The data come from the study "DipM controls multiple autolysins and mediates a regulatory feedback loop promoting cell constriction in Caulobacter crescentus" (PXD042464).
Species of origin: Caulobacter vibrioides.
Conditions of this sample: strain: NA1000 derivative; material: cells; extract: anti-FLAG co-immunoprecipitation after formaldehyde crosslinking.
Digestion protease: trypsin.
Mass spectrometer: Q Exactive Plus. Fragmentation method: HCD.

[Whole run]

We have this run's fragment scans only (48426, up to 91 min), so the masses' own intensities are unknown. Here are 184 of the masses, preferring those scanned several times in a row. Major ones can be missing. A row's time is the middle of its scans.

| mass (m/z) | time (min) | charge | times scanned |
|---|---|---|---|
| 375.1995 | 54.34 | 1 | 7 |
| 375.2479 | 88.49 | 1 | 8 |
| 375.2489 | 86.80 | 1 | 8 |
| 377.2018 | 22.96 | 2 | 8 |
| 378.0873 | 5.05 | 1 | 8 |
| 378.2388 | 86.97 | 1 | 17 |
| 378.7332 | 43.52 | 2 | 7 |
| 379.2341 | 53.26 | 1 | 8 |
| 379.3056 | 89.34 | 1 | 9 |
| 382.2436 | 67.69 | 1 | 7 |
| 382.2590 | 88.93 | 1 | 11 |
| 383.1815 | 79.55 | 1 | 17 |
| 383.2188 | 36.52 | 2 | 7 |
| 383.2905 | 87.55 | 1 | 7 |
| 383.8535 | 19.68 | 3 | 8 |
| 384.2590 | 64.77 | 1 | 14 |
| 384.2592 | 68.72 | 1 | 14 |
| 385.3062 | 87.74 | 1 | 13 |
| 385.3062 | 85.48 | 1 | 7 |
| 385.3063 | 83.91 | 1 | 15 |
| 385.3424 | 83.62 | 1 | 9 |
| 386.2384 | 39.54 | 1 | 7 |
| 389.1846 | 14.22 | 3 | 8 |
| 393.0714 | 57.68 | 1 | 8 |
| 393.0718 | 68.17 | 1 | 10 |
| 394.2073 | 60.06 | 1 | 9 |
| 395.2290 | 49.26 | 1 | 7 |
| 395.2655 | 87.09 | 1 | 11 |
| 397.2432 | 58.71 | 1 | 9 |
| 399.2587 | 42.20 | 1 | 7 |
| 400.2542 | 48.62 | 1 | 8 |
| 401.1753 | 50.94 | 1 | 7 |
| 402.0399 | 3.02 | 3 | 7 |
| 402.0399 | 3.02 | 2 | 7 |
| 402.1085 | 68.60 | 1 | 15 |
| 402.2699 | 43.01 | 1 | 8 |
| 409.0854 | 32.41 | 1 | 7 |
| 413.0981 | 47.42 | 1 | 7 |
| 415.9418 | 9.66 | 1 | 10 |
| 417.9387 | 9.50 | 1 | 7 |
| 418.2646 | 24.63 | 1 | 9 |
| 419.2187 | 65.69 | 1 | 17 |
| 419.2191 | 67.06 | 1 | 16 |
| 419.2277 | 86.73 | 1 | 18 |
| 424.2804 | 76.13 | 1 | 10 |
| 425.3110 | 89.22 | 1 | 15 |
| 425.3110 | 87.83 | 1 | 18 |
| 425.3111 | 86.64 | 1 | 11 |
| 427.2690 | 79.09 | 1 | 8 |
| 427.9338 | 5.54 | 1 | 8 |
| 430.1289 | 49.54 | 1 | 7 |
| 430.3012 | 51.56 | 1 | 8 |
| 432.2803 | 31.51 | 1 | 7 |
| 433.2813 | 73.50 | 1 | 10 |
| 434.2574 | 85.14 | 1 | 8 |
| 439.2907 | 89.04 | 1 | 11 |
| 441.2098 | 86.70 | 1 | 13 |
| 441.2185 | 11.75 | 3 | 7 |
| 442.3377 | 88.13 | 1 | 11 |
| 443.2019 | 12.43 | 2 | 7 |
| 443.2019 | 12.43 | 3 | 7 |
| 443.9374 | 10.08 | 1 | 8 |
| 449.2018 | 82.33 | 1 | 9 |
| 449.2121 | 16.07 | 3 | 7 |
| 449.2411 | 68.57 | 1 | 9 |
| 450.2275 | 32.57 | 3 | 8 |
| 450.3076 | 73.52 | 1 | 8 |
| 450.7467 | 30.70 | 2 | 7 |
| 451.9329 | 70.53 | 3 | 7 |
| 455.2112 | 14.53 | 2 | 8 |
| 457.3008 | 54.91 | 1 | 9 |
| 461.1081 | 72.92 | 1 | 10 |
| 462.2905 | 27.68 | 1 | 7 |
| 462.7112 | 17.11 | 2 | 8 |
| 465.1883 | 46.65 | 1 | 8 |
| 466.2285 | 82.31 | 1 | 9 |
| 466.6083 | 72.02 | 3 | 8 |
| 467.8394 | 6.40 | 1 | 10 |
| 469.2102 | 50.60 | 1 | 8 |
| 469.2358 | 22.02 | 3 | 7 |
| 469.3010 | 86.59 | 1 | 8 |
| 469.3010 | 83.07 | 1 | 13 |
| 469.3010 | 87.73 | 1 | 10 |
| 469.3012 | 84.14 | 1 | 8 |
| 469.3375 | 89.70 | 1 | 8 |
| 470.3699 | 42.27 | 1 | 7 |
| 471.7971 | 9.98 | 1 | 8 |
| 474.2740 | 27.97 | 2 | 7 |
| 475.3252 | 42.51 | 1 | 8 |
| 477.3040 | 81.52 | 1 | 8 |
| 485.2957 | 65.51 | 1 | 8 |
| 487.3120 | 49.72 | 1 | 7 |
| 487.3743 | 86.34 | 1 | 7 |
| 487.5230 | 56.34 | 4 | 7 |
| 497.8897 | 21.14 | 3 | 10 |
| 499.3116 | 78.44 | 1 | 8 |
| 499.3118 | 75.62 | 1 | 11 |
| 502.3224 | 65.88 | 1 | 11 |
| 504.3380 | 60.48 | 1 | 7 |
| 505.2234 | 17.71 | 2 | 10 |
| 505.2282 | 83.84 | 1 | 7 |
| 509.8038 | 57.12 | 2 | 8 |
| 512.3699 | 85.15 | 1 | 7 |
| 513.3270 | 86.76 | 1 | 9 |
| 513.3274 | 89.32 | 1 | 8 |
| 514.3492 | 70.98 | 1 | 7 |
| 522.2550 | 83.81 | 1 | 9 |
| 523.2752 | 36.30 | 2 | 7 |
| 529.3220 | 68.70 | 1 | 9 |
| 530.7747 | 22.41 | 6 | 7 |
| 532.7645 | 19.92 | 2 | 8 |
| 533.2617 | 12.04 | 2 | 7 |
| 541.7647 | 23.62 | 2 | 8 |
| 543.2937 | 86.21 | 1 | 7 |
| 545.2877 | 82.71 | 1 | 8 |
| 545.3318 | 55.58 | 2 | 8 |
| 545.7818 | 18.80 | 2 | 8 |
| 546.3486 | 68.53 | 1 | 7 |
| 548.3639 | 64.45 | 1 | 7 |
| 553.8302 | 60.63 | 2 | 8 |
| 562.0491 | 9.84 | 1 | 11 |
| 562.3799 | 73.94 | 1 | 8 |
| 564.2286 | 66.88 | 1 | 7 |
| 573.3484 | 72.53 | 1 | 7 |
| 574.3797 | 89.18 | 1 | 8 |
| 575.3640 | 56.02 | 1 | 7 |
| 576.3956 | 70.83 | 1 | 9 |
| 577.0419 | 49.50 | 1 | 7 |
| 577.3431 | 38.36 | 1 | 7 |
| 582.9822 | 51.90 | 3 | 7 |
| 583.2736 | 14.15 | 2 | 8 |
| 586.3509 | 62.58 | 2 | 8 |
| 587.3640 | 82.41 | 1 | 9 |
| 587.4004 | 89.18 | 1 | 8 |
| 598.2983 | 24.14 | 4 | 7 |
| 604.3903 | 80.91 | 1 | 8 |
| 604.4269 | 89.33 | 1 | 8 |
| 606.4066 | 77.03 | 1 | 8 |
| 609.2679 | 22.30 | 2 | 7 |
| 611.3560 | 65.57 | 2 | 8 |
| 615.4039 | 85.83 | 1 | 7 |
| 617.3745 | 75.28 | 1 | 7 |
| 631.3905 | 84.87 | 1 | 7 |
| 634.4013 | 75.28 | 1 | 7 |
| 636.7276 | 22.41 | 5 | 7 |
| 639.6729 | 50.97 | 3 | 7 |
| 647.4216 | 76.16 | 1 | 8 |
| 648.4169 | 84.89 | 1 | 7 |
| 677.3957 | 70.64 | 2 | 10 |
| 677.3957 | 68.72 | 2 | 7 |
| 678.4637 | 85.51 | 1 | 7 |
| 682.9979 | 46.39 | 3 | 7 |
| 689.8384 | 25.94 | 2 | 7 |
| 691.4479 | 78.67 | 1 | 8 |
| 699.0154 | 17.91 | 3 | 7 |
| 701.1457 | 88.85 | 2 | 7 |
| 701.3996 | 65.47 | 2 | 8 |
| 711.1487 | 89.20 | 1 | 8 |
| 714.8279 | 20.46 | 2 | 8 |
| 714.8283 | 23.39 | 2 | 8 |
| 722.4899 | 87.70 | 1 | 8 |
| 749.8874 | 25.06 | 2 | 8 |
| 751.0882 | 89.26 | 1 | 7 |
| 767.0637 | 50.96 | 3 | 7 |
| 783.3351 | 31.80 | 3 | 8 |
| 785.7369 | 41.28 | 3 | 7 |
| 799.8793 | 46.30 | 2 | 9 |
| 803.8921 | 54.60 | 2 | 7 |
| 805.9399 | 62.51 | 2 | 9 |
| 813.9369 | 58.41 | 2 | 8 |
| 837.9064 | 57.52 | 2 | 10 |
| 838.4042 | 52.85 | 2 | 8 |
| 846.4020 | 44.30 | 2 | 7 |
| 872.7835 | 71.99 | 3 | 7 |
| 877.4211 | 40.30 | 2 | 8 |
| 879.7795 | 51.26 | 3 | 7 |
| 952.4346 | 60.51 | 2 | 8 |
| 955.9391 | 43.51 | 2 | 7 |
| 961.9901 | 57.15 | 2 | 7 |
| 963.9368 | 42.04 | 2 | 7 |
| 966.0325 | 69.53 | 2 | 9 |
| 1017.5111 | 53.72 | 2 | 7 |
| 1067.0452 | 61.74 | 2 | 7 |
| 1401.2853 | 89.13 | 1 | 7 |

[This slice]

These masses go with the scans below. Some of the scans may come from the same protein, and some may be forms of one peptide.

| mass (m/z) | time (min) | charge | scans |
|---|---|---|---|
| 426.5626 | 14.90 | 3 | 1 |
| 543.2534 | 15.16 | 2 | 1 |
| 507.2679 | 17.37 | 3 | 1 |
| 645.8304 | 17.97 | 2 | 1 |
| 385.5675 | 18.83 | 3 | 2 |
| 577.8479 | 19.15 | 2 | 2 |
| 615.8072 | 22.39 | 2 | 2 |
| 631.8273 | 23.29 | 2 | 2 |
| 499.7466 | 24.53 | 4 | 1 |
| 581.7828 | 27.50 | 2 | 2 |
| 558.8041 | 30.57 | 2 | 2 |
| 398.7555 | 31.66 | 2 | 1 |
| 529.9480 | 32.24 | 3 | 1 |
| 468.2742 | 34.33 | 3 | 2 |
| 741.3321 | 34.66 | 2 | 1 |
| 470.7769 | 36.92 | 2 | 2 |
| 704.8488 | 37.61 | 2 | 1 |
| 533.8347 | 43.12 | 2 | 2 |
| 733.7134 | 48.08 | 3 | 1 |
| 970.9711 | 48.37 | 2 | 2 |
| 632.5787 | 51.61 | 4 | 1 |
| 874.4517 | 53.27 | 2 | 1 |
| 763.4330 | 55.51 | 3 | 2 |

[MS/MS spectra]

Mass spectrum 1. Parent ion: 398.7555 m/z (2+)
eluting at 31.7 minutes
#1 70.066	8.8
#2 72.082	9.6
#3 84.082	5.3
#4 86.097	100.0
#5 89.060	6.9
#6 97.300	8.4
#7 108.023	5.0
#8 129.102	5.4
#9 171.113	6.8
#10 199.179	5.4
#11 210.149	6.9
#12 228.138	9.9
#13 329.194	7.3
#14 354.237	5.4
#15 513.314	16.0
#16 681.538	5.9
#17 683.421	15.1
Explained peaks: 329.194: y3+ +PGR, 513.314: y5+ +LA, 683.421: y7+ +GL, 171.113: b2+ +IG, 70.066: imm(P), 86.097: imm(L/I)
Putative IDs:
1. IGLLAPGR (secure)
From: 5-formyltetrahydrofolate cyclo-ligase (CCNA_03354, A0A0H3CBD3)

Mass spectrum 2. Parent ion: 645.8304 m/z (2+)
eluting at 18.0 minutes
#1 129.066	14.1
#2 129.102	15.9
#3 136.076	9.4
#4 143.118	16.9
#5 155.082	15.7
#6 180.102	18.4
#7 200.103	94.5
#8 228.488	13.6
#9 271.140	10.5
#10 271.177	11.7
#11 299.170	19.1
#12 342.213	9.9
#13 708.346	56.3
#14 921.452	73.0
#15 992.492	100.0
Explained peaks: 921.452: y8+, 992.492: y9+ +A, 299.170: b4+, 143.118: a2+, 271.177: a4+, 129.066: internal-AG, 200.103: internal-AGA
Putative IDs:
1. AVAGARAAFEDGR (uncertain)
From: NADP+-dependent gamma-glutamyl-gamma-aminobutyraldehyde dehydrogenase (CCNA_03243, A0A0H3CB65), if the peptide is right

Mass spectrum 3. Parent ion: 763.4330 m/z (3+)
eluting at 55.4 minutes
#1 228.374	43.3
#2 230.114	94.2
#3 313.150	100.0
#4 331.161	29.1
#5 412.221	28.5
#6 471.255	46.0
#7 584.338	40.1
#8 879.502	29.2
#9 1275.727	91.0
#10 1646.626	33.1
Explained peaks: 879.502: y9+, 1275.727: y13+, 230.114: b2+ +TQ, 331.161: b3+ +T, 313.150: b3-H2O+, 412.221: b4-H2O+, 471.255: internal-PTSGK, 584.338: internal-PTSGKI
Putative IDs:
1. TQTVPTSGKIPVTVLTGYLGAGK (uncertain)
From: Low-affinity zinc transport protein (CCNA_00323, A0A0H3C3B1), if the peptide is right

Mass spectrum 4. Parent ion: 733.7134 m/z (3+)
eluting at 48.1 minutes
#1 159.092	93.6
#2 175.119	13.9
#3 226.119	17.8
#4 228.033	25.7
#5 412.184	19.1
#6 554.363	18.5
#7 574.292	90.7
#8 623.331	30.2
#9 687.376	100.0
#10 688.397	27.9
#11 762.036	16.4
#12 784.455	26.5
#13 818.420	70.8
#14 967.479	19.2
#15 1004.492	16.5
Explained peaks: 175.119: y1+ +R, 574.292: y5+, 687.376: y6+ +I, 818.420: y7+ +M, 1004.492: y8+ +W, 554.363: b5+, 784.455: b7+ +ET, 226.119: internal-PQ, 412.184: internal-PQAD, 159.092: imm(W)
Putative IDs:
1. KQLAIETPQADWMIAEQAR (probable)
From: 5-formyltetrahydrofolate cyclo-ligase (CCNA_03354, A0A0H3CBD3)

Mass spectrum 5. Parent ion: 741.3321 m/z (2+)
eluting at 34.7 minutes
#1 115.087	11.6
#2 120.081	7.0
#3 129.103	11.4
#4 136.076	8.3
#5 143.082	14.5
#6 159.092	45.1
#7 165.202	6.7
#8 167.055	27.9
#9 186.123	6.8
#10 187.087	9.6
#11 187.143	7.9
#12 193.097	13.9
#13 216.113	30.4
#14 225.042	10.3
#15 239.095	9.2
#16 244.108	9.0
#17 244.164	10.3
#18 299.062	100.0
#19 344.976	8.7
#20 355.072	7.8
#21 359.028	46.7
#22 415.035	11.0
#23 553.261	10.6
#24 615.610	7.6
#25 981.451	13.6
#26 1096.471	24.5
Explained peaks: 553.261: y4+, 981.451: y8+, 1096.471: y9+ +D, 143.082: b2+ +AA, 129.103: y1-H2O+, 115.087: a2+, 136.076: imm(Y), 159.092: imm(W)
Putative IDs:
1. AAGWDEDAIENYK (probable)
From: Zinc metallohydrolase, glyoxalase II family (CCNA_00399, A0A0H3C3I8)

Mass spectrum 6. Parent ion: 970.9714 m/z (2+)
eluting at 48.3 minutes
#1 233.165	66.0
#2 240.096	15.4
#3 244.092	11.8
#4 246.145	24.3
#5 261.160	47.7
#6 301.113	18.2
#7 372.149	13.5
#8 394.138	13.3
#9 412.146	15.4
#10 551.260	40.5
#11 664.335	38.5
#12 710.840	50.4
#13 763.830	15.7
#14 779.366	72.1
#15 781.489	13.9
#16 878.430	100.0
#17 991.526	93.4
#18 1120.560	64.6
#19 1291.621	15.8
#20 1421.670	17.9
Explained peaks: none made
Putative IDs: no confident match

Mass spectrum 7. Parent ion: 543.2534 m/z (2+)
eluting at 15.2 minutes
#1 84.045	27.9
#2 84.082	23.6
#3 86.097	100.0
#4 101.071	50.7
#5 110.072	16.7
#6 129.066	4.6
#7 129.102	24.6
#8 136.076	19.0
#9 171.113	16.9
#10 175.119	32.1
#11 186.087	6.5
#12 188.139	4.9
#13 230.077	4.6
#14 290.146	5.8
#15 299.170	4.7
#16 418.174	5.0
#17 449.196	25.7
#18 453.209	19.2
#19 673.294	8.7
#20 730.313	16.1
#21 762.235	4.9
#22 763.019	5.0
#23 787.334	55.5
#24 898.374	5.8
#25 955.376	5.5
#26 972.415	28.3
Explained peaks: 175.119: y1+ +R, 290.146: y2+ +D, 453.209: y3+ +Y, 673.294: y5+ +GY, 730.313: y6+ +G, 787.334: y7+ +G, 972.415: y9+ +GQ, 171.113: b2+ +LG, 299.170: b3+ +Q, 898.374: y8-NH3+, 449.196: y8-H2O++, 186.087: internal-GQ, 84.045: imm(Q-NH3), 86.097: imm(L/I), 101.071: imm(Q), 136.076: imm(Y)
Putative IDs:
1. LGQGGGYYDR (secure)
From: 5-formyltetrahydrofolate cyclo-ligase (CCNA_03354, A0A0H3CBD3)

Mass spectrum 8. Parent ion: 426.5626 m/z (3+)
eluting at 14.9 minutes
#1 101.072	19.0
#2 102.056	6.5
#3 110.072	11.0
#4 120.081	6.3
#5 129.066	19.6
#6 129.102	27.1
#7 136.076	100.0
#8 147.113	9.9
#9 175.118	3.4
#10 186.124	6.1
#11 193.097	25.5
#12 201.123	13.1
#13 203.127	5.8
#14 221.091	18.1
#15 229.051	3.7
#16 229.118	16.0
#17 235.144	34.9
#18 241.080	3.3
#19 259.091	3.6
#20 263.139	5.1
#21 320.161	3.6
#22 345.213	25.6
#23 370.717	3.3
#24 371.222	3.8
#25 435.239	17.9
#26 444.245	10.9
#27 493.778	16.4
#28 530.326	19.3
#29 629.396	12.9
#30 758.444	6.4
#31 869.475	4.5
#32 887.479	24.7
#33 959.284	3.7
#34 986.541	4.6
Explained peaks: 147.113: y1+ +K, 345.213: y3+ +PT, 530.326: y5+ +GK, 629.396: y6+ +V, 758.444: y7+ +E, 887.479: y8+ +E, 444.245: y8++, 986.541: y9+ +V, 493.778: y9++, 129.066: b2+ +AG, 129.102: y1-H2O+, 370.717: y7-H2O++, 869.475: y8-H2O+, 435.239: y8-H2O++, 101.072: a2+, 186.124: internal-GK, 193.097: internal-GY-CO, 201.123: internal-VE-CO, 221.091: internal-GY, 229.118: internal-VE, 235.144: internal-YV-CO, 241.080: internal-EE-H2O, 259.091: internal-EE, 263.139: internal-YV, 320.161: internal-GYV, 102.056: imm(E), 136.076: imm(Y)
Putative IDs:
1. AGYVEEVGKPTK (secure)
From: Glucose-6-phosphate 1-dehydrogenase (zwf, A0A0H3C940)

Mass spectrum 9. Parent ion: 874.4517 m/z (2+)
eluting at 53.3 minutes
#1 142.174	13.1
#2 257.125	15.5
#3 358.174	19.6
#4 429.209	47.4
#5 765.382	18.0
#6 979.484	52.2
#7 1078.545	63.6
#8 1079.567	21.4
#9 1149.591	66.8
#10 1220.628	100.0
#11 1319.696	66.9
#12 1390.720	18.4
Explained peaks: 765.382: y6+, 979.484: y8+ +VD, 1078.545: y9+ +V, 1149.591: y10+ +A, 1220.628: y11+ +A, 1319.696: y12+ +V, 1390.720: y13+ +A, 358.174: b4+, 429.209: b5+ +A, 257.125: internal-NAA
Putative IDs:
1. ATNAAVAAVVDESQVFR (probable)
From: Glucose-6-phosphate 1-dehydrogenase (zwf, A0A0H3C940)

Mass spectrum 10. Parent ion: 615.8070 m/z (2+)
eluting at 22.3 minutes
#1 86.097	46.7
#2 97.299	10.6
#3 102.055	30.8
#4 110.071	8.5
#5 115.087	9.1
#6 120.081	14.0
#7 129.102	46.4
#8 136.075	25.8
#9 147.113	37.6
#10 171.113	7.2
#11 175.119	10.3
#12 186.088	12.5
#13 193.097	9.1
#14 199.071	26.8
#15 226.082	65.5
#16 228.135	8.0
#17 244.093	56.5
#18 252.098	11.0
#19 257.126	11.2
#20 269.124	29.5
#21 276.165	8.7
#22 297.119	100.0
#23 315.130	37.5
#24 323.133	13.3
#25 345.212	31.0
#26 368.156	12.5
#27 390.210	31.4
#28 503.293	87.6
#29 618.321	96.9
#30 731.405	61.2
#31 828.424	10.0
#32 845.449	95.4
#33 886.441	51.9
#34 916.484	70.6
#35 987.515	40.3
Explained peaks: 175.119: y1+ +R, 276.165: y2+ +T, 390.210: y3+ +N, 503.293: y4+ +L, 618.321: y5+ +D, 731.405: y6+ +L, 845.449: y7+ +N, 916.484: y8+ +A, 987.515: y9+ +A, 244.093: b2+ +EN, 315.130: b3+ +A, 828.424: y7-NH3+, 226.082: b2-H2O+, 297.119: b3-H2O+, 368.156: b4-H2O+, 102.055: a1+, 186.088: internal-NA, 228.135: internal-NL, 257.126: internal-NAA, 86.097: imm(L/I)
Putative IDs:
1. ENAANLDLNTR (secure)
From: Release factor glutamine methyltransferase (prmC, Q9A9T7)

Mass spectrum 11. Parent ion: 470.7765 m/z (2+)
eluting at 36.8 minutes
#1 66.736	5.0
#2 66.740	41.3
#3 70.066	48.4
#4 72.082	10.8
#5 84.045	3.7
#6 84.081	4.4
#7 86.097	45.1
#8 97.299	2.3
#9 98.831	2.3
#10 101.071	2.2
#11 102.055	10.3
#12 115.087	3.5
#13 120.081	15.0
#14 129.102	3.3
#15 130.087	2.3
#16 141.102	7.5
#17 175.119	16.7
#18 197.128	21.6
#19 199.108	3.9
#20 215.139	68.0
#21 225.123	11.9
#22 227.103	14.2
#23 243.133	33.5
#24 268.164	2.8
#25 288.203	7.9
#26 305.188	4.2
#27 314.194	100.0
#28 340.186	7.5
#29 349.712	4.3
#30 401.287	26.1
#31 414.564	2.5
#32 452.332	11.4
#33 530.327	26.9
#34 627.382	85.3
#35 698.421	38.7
Explained peaks: 175.119: y1+ +R, 288.203: y2+ +L, 401.287: y3+ +I, 530.327: y4+ +E, 627.382: y5+ +P, 314.194: y5++, 698.421: y6+ +A, 349.712: y6++, 243.133: b2+ +EL, 305.188: y5-H2O++, 225.123: b2-H2O+, 102.055: a1+, 215.139: a2+, 199.108: internal-PE-CO, 227.103: internal-PE, 340.186: internal-PEI, 70.066: imm(P), 84.045: imm(E-H2O), 86.097: imm(L/I)
Putative IDs:
1. ELAPEILR (secure)
From: Release factor glutamine methyltransferase (prmC, Q9A9T7)

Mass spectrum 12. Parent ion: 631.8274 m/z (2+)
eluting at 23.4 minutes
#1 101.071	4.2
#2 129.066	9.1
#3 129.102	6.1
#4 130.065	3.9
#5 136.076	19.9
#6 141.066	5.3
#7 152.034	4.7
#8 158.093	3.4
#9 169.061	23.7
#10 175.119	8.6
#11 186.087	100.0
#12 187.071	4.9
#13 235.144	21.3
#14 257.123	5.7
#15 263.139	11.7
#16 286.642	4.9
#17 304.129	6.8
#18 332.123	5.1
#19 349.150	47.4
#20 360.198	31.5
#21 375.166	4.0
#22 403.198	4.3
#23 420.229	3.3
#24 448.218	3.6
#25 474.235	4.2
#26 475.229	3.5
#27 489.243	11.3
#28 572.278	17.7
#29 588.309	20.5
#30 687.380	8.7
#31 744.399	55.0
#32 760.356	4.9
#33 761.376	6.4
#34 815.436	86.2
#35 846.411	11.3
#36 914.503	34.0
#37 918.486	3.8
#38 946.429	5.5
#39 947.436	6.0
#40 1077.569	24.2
Explained peaks: 175.119: y1+ +R, 360.198: y4+ +GGA, 489.243: y5+ +E, 588.309: y6+ +V, 687.380: y7+ +V, 744.399: y8+ +G, 815.436: y9+ +A, 914.503: y10+ +V, 1077.569: y11+ +Y, 186.087: b2+ +GQ, 349.150: b3+ +Y, 448.218: b4+ +V, 169.061: b2-NH3+, 332.123: b3-NH3+, 158.093: a2+, 129.066: internal-AG, 187.071: internal-EG, 235.144: internal-YV-CO, 263.139: internal-YV, 101.071: imm(Q), 136.076: imm(Y)
Putative IDs:
1. GQYVAGVVEGGAR (secure)
From: Glucose-6-phosphate 1-dehydrogenase (zwf, A0A0H3C940)
Probably mixed in: GYRDSPLGVGESTPDGAGR/3 at m/z 630.97, with 475.229: y5+, 572.278: y6+, 760.356: y8+, 846.411: b8+

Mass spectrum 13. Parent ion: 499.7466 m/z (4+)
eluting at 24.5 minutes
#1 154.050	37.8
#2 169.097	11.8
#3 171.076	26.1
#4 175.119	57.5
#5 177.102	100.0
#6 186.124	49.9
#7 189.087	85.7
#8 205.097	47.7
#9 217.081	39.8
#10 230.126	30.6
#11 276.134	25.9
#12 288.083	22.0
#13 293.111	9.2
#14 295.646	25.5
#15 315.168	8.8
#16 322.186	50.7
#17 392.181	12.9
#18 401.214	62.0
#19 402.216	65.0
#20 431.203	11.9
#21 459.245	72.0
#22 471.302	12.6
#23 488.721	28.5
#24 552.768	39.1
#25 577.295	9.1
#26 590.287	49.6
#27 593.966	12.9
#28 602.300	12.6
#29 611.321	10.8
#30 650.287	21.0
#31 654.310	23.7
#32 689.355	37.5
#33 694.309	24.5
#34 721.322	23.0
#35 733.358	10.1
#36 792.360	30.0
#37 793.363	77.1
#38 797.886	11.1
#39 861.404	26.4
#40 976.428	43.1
Explained peaks: 175.119: y1+ +R, 322.186: y2+ +F, 459.245: y3+ +H, 230.126: y3++, 590.287: y4+ +M, 295.646: y4++, 689.355: y5+ +V, 861.404: y7+ +GD, 431.203: y7++, 976.428: y8+ +D, 488.721: y8++, 552.768: y9++ +K, 602.300: y10++ +V, 733.358: y12++ +YV, 797.886: y13++ +E, 593.966: y15+++ +GK, 217.081: b2+ +SE, 694.309: b6+, 793.363: b7+ +V, 654.310: b12++, 189.087: a2+, 186.124: internal-GK, 288.083: internal-DGD, 293.111: internal-EY, 315.168: internal-EGK, 392.181: internal-EYV
Putative IDs:
1. SEGKEYVVKDGDVMHFR (secure)
From: Ribosome-binding ATPase YchF (ychF, A0A0H3C709)

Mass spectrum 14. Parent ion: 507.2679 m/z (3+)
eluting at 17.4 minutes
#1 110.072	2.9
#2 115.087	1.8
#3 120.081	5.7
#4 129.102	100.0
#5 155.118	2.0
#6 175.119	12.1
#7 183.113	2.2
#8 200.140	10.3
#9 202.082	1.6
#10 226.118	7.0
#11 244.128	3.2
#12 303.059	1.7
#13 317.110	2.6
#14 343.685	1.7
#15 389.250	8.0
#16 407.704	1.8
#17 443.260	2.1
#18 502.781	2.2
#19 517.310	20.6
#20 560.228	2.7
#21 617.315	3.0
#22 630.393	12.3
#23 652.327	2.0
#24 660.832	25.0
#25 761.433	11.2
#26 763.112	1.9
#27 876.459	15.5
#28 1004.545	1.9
Explained peaks: 175.119: y1+ +R, 389.250: y3+ +TL, 517.310: y4+ +Q, 630.393: y5+ +I, 761.433: y6+ +M, 876.459: y7+ +D, 1004.545: y8+ +K, 502.781: y8++, 617.315: y11++ +GGD, 660.832: y12++ +S, 200.140: b2+ +AK, 183.113: b2-NH3+, 202.082: internal-SGG, 244.128: internal-DK, 317.110: internal-SGGD
Putative IDs:
1. AKSGGDKDMIQTLR (secure)
From: Ribosome-binding ATPase YchF (ychF, A0A0H3C709)

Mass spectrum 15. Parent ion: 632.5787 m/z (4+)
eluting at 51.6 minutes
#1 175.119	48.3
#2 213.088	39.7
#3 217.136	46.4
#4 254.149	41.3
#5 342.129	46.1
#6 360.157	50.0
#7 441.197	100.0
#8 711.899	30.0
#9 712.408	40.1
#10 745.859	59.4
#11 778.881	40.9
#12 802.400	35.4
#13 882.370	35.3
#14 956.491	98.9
Explained peaks: 175.119: y1+ +R, 956.491: y8+, 745.859: y13++, 802.400: y14++ +L, 254.149: b3-H2O+, 342.129: internal-PDE, 360.157: internal-DPF, 441.197: internal-VPDE
Putative IDs:
1. ATVPDEVIVLPAHNDPFEGLHTR (uncertain)
From: Zinc metallohydrolase, glyoxalase II family (CCNA_00399, A0A0H3C3I8), if the peptide is right

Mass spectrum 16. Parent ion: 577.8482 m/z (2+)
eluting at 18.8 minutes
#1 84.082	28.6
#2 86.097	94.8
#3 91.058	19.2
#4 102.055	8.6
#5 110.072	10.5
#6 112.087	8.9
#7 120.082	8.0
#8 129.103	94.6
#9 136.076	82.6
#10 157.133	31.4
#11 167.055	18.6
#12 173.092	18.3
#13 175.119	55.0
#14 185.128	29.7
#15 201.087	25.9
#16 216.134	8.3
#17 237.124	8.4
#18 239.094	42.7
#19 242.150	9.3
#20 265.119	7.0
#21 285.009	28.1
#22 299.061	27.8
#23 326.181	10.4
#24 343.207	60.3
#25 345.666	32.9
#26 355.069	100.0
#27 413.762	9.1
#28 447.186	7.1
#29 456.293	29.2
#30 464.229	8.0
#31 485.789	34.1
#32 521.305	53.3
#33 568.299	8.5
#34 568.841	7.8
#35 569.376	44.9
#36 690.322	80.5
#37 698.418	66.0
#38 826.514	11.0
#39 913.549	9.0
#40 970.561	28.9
Explained peaks: 175.119: y1+ +R, 343.207: y3+ +PA, 456.293: y4+ +I, 569.376: y5+ +I, 698.418: y6+ +E, 826.514: y7+ +K, 413.762: y7++, 913.549: y8+ +S, 970.561: y9+ +G, 485.789: y9++, 521.305: y10++ +A, 185.128: b2+ +IA, 242.150: b3+ +G, 326.181: y3-NH3+, 157.133: a2+, 568.841: precursor-H2O++, 216.134: internal-SK, 84.082: imm(K-NH3), 86.097: imm(L/I), 102.055: imm(E), 112.087: imm(R-NH3)
Putative IDs:
1. IAGSKEIIPAR (secure)
From: Ribosome-binding ATPase YchF (ychF, A0A0H3C709)

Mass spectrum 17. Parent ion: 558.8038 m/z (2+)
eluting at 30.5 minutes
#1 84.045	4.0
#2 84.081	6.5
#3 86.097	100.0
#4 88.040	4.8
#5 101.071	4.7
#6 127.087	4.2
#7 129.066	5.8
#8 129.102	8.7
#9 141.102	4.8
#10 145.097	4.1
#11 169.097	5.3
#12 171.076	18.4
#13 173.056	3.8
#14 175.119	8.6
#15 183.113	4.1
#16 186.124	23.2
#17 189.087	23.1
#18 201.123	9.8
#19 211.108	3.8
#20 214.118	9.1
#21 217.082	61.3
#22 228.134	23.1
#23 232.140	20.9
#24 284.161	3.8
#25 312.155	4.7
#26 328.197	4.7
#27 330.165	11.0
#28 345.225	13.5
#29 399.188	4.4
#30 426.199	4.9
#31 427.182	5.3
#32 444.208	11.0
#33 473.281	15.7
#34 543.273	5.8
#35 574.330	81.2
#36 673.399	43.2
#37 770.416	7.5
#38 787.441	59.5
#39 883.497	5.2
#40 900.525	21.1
Explained peaks: 175.119: y1+ +R, 232.140: y2+ +G, 345.225: y3+ +L, 473.281: y4+ +Q, 574.330: y5+ +T, 673.399: y6+ +V, 787.441: y7+ +N, 900.525: y8+ +L, 217.082: b2+ +TD, 330.165: b3+ +L, 444.208: b4+ +N, 543.273: b5+ +V, 328.197: y3-NH3+, 770.416: y7-NH3+, 883.497: y8-NH3+, 312.155: b3-H2O+, 426.199: b4-H2O+, 427.182: b4-NH3+, 189.087: a2+, 183.113: internal-VT-H2O, 186.124: internal-NV-CO, 201.123: internal-VT, 214.118: internal-NV, 228.134: internal-LN, 84.045: imm(Q-NH3), 86.097: imm(L/I), 88.040: imm(D), 101.071: imm(Q)
Putative IDs:
1. TDLNVTQLGR (secure)
From: NADPH-dependent 7-cyano-7-deazaguanine reductase (queF, B8H0X4)

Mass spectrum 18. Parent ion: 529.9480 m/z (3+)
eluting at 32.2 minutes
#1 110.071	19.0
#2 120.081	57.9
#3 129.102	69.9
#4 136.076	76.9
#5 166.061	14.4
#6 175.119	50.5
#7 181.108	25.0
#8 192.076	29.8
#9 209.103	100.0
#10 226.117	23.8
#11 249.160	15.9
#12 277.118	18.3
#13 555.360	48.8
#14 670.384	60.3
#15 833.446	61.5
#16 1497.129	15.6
Explained peaks: 175.119: y1+ +R, 555.360: y5+, 670.384: y6+ +D, 833.446: y7+ +Y, 209.103: b2+ +AH, 181.108: a2+, 110.071: imm(H), 120.081: imm(F), 136.076: imm(Y)
Putative IDs:
1. AHFGDKVYDAVIPR (probable)
From: Chromosome partitioning protein ParA (parA, B8GW31)

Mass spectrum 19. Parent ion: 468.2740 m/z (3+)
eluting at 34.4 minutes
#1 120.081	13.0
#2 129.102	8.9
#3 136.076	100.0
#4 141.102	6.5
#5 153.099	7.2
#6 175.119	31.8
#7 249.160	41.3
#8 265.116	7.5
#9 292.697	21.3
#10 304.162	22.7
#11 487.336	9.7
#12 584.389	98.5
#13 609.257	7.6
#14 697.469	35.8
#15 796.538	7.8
Explained peaks: 175.119: y1+ +R, 487.336: y4+ +ALK, 584.389: y5+ +P, 292.697: y5++, 697.469: y6+ +L, 796.538: y7+ +V, 249.160: a2+, 136.076: imm(Y)
Putative IDs:
1. IYENSVLPALKR (probable)
From: Conserved hypothetical cytosolic protein (CCNA_01139, A0A0H3C6K4)

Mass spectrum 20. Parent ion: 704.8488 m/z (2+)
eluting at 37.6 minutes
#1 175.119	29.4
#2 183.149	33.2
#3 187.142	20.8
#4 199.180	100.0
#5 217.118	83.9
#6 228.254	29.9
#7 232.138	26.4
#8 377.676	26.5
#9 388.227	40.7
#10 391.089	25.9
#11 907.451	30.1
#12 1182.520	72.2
Explained peaks: 175.119: y1+ +R, 232.138: y2+ +G, 388.227: y4+ +GV, 907.451: y8+, 1182.520: y10+ +DC[+57.0215], 199.180: a2+, 391.089: internal-DC[+57.0215]D
Putative IDs:
1. LLDC[+57.0215]DYQLGVGR (probable)
From: Uncharacterized protein (CCNA_03789, A0A0H3CG11)

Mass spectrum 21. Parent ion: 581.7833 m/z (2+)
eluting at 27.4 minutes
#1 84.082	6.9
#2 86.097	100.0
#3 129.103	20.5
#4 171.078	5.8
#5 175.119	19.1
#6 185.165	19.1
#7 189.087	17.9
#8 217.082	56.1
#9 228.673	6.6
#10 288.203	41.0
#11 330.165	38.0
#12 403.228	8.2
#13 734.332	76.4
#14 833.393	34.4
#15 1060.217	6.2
Explained peaks: 175.119: y1+ +R, 288.203: y2+ +L, 403.228: y3+ +D, 734.332: y6+ +SED, 833.393: y7+ +V, 217.082: b2+ +TD, 330.165: b3+ +L, 189.087: a2+, 86.097: imm(L/I)
Putative IDs:
1. TDLVSEDDLR (secure)
From: Low-affinity zinc transport protein (CCNA_00323, A0A0H3C3B1)

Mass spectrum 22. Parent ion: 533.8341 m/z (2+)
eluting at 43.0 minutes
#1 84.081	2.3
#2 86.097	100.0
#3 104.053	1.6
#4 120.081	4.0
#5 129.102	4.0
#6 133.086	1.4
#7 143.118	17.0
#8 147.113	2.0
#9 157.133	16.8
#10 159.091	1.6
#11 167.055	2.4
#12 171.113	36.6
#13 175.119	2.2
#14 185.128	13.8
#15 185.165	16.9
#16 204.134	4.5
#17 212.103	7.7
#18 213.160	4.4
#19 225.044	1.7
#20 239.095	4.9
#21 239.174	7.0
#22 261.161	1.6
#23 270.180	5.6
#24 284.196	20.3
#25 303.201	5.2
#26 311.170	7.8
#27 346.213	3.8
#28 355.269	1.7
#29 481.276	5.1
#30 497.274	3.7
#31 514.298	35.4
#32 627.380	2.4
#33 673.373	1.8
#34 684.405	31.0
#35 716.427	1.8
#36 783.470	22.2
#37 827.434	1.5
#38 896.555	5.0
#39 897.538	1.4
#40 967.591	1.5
Explained peaks: 147.113: y1+ +K, 204.134: y2+ +G, 303.201: y3+ +V, 514.298: y5+ +PN, 627.380: y6+ +L, 684.405: y7+ +G, 783.470: y8+ +V, 896.555: y9+ +I, 967.591: y10+ +A, 171.113: b2+ +VA, 284.196: b3+ +I, 129.102: y1-H2O+, 497.274: y5-NH3+, 143.118: a2+, 157.133: internal-AI-CO, 185.128: internal-AI, 185.165: internal-IV-CO, 212.103: internal-PN, 213.160: internal-IV, 270.180: internal-IVG, 311.170: internal-PNV, 84.081: imm(K-NH3), 86.097: imm(L/I)
Putative IDs:
1. VAIVGLPNVGK (secure)
From: Ribosome-binding ATPase YchF (ychF, A0A0H3C709)

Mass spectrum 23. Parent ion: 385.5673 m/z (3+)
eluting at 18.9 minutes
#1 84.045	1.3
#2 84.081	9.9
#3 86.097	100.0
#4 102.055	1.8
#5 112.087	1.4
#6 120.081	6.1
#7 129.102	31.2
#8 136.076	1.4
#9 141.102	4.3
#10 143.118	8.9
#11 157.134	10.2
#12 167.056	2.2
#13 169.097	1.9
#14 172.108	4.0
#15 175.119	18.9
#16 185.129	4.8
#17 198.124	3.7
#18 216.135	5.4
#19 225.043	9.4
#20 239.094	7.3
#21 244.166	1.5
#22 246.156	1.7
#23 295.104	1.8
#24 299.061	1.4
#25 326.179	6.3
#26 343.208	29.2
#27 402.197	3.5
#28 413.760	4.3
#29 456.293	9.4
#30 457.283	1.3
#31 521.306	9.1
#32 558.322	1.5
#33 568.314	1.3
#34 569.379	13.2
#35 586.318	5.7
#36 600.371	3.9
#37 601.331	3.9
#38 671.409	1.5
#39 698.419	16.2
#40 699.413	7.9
The same neutral mass as scan 16, in a different charge state and at about the same time. Recurring here: that scan's b2+, y1+, y3+, y4+, y5+, y6+, y7++ and y10++.
Explained peaks: 175.119: y1+ +R, 246.156: y2+ +A, 343.208: y3+ +P, 172.108: y3++, 456.293: y4+ +I, 569.379: y5+ +I, 698.419: y6+ +E, 413.760: y7++ +K, 521.306: y10++ +AGS, 185.129: b2+ +IA, 457.283: b5+ +GSK, 586.318: b6+ +E, 326.179: y3-NH3+, 568.314: b6-H2O+, 157.134: a2+, 558.322: a6+, 141.102: internal-PA-CO, 169.097: internal-PA, 198.124: internal-SK-H2O, 216.135: internal-SK, 402.197: internal-GSKE, 84.045: imm(E-H2O), 84.081: imm(K-NH3), 86.097: imm(L/I), 102.055: imm(E), 112.087: imm(R-NH3)
Putative IDs:
1. IAGSKEIIPAR (secure)
From: Ribosome-binding ATPase YchF (ychF, A0A0H3C709)

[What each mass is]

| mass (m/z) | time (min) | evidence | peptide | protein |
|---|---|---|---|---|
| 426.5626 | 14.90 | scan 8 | AGYVEEVGKPTK | zwf |
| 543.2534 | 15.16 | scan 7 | LGQGGGYYDR | 5-formyltetrahydrofolate cyclo-ligase (A0A0H3CBD3) |
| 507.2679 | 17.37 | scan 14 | AKSGGDKDMIQTLR | ychF |
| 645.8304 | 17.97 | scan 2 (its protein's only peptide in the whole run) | AVAGARAAFEDGR (uncertain) | NADP+-dependent gamma-glutamyl-gamma-aminobutyraldehyde dehydrogenase (A0A0H3CB65), if the peptide is right (rests on one peptide) |
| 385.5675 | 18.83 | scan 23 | IAGSKEIIPAR | ychF |
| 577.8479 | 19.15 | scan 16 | IAGSKEIIPAR | ychF |
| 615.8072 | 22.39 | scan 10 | ENAANLDLNTR | prmC |
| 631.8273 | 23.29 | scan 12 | GQYVAGVVEGGAR | zwf |
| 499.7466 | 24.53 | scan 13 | SEGKEYVVKDGDVMHFR | ychF |
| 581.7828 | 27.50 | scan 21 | TDLVSEDDLR | Low-affinity zinc transport protein (A0A0H3C3B1) |
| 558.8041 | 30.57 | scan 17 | TDLNVTQLGR | queF |
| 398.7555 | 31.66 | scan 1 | IGLLAPGR | 5-formyltetrahydrofolate cyclo-ligase (A0A0H3CBD3) |
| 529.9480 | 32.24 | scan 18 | AHFGDKVYDAVIPR | parA |
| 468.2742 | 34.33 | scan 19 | IYENSVLPALKR | Conserved hypothetical cytosolic protein (A0A0H3C6K4) |
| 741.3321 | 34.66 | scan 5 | AAGWDEDAIENYK | Zinc metallohydrolase, glyoxalase II family (A0A0H3C3I8) |
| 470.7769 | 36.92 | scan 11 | ELAPEILR | prmC |
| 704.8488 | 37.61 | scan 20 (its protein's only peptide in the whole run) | LLDC[+57.0215]DYQLGVGR | Uncharacterized protein (A0A0H3CG11) (rests on one peptide) |
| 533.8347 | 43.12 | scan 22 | VAIVGLPNVGK | ychF |
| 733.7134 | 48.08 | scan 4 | KQLAIETPQADWMIAEQAR | 5-formyltetrahydrofolate cyclo-ligase (A0A0H3CBD3) |
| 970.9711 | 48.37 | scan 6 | unlabelled | - |
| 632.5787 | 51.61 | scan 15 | ATVPDEVIVLPAHNDPFEGLHTR (uncertain) | Zinc metallohydrolase, glyoxalase II family (A0A0H3C3I8), if the peptide is right |
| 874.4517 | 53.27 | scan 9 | ATNAAVAAVVDESQVFR | zwf |
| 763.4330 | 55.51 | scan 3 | TQTVPTSGKIPVTVLTGYLGAGK (uncertain) | Low-affinity zinc transport protein (A0A0H3C3B1), if the peptide is right |

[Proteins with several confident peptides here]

- Scans 1, 4 and 7: 3 peptides of 5-formyltetrahydrofolate cyclo-ligase (CCNA_03354, A0A0H3CBD3). These scans cover residues 34-52, 122-129 and 153-162 of its 214 residues.
- Scans 8, 9 and 12: 3 peptides of Glucose-6-phosphate 1-dehydrogenase (zwf, A0A0H3C940). These scans cover residues 158-174 and 286-310 of its 487 residues.
- Scans 10 and 11: 2 peptides of Release factor glutamine methyltransferase (prmC, Q9A9T7). These scans cover residues 156-166 and 226-233 of its 289 residues.
- Scans 13, 14, 16, 22 and 23: 4 peptides of Ribosome-binding ATPase YchF (ychF, A0A0H3C709). These scans cover residues 5-15, 58-68, 152-165 and 347-363 of its 366 residues.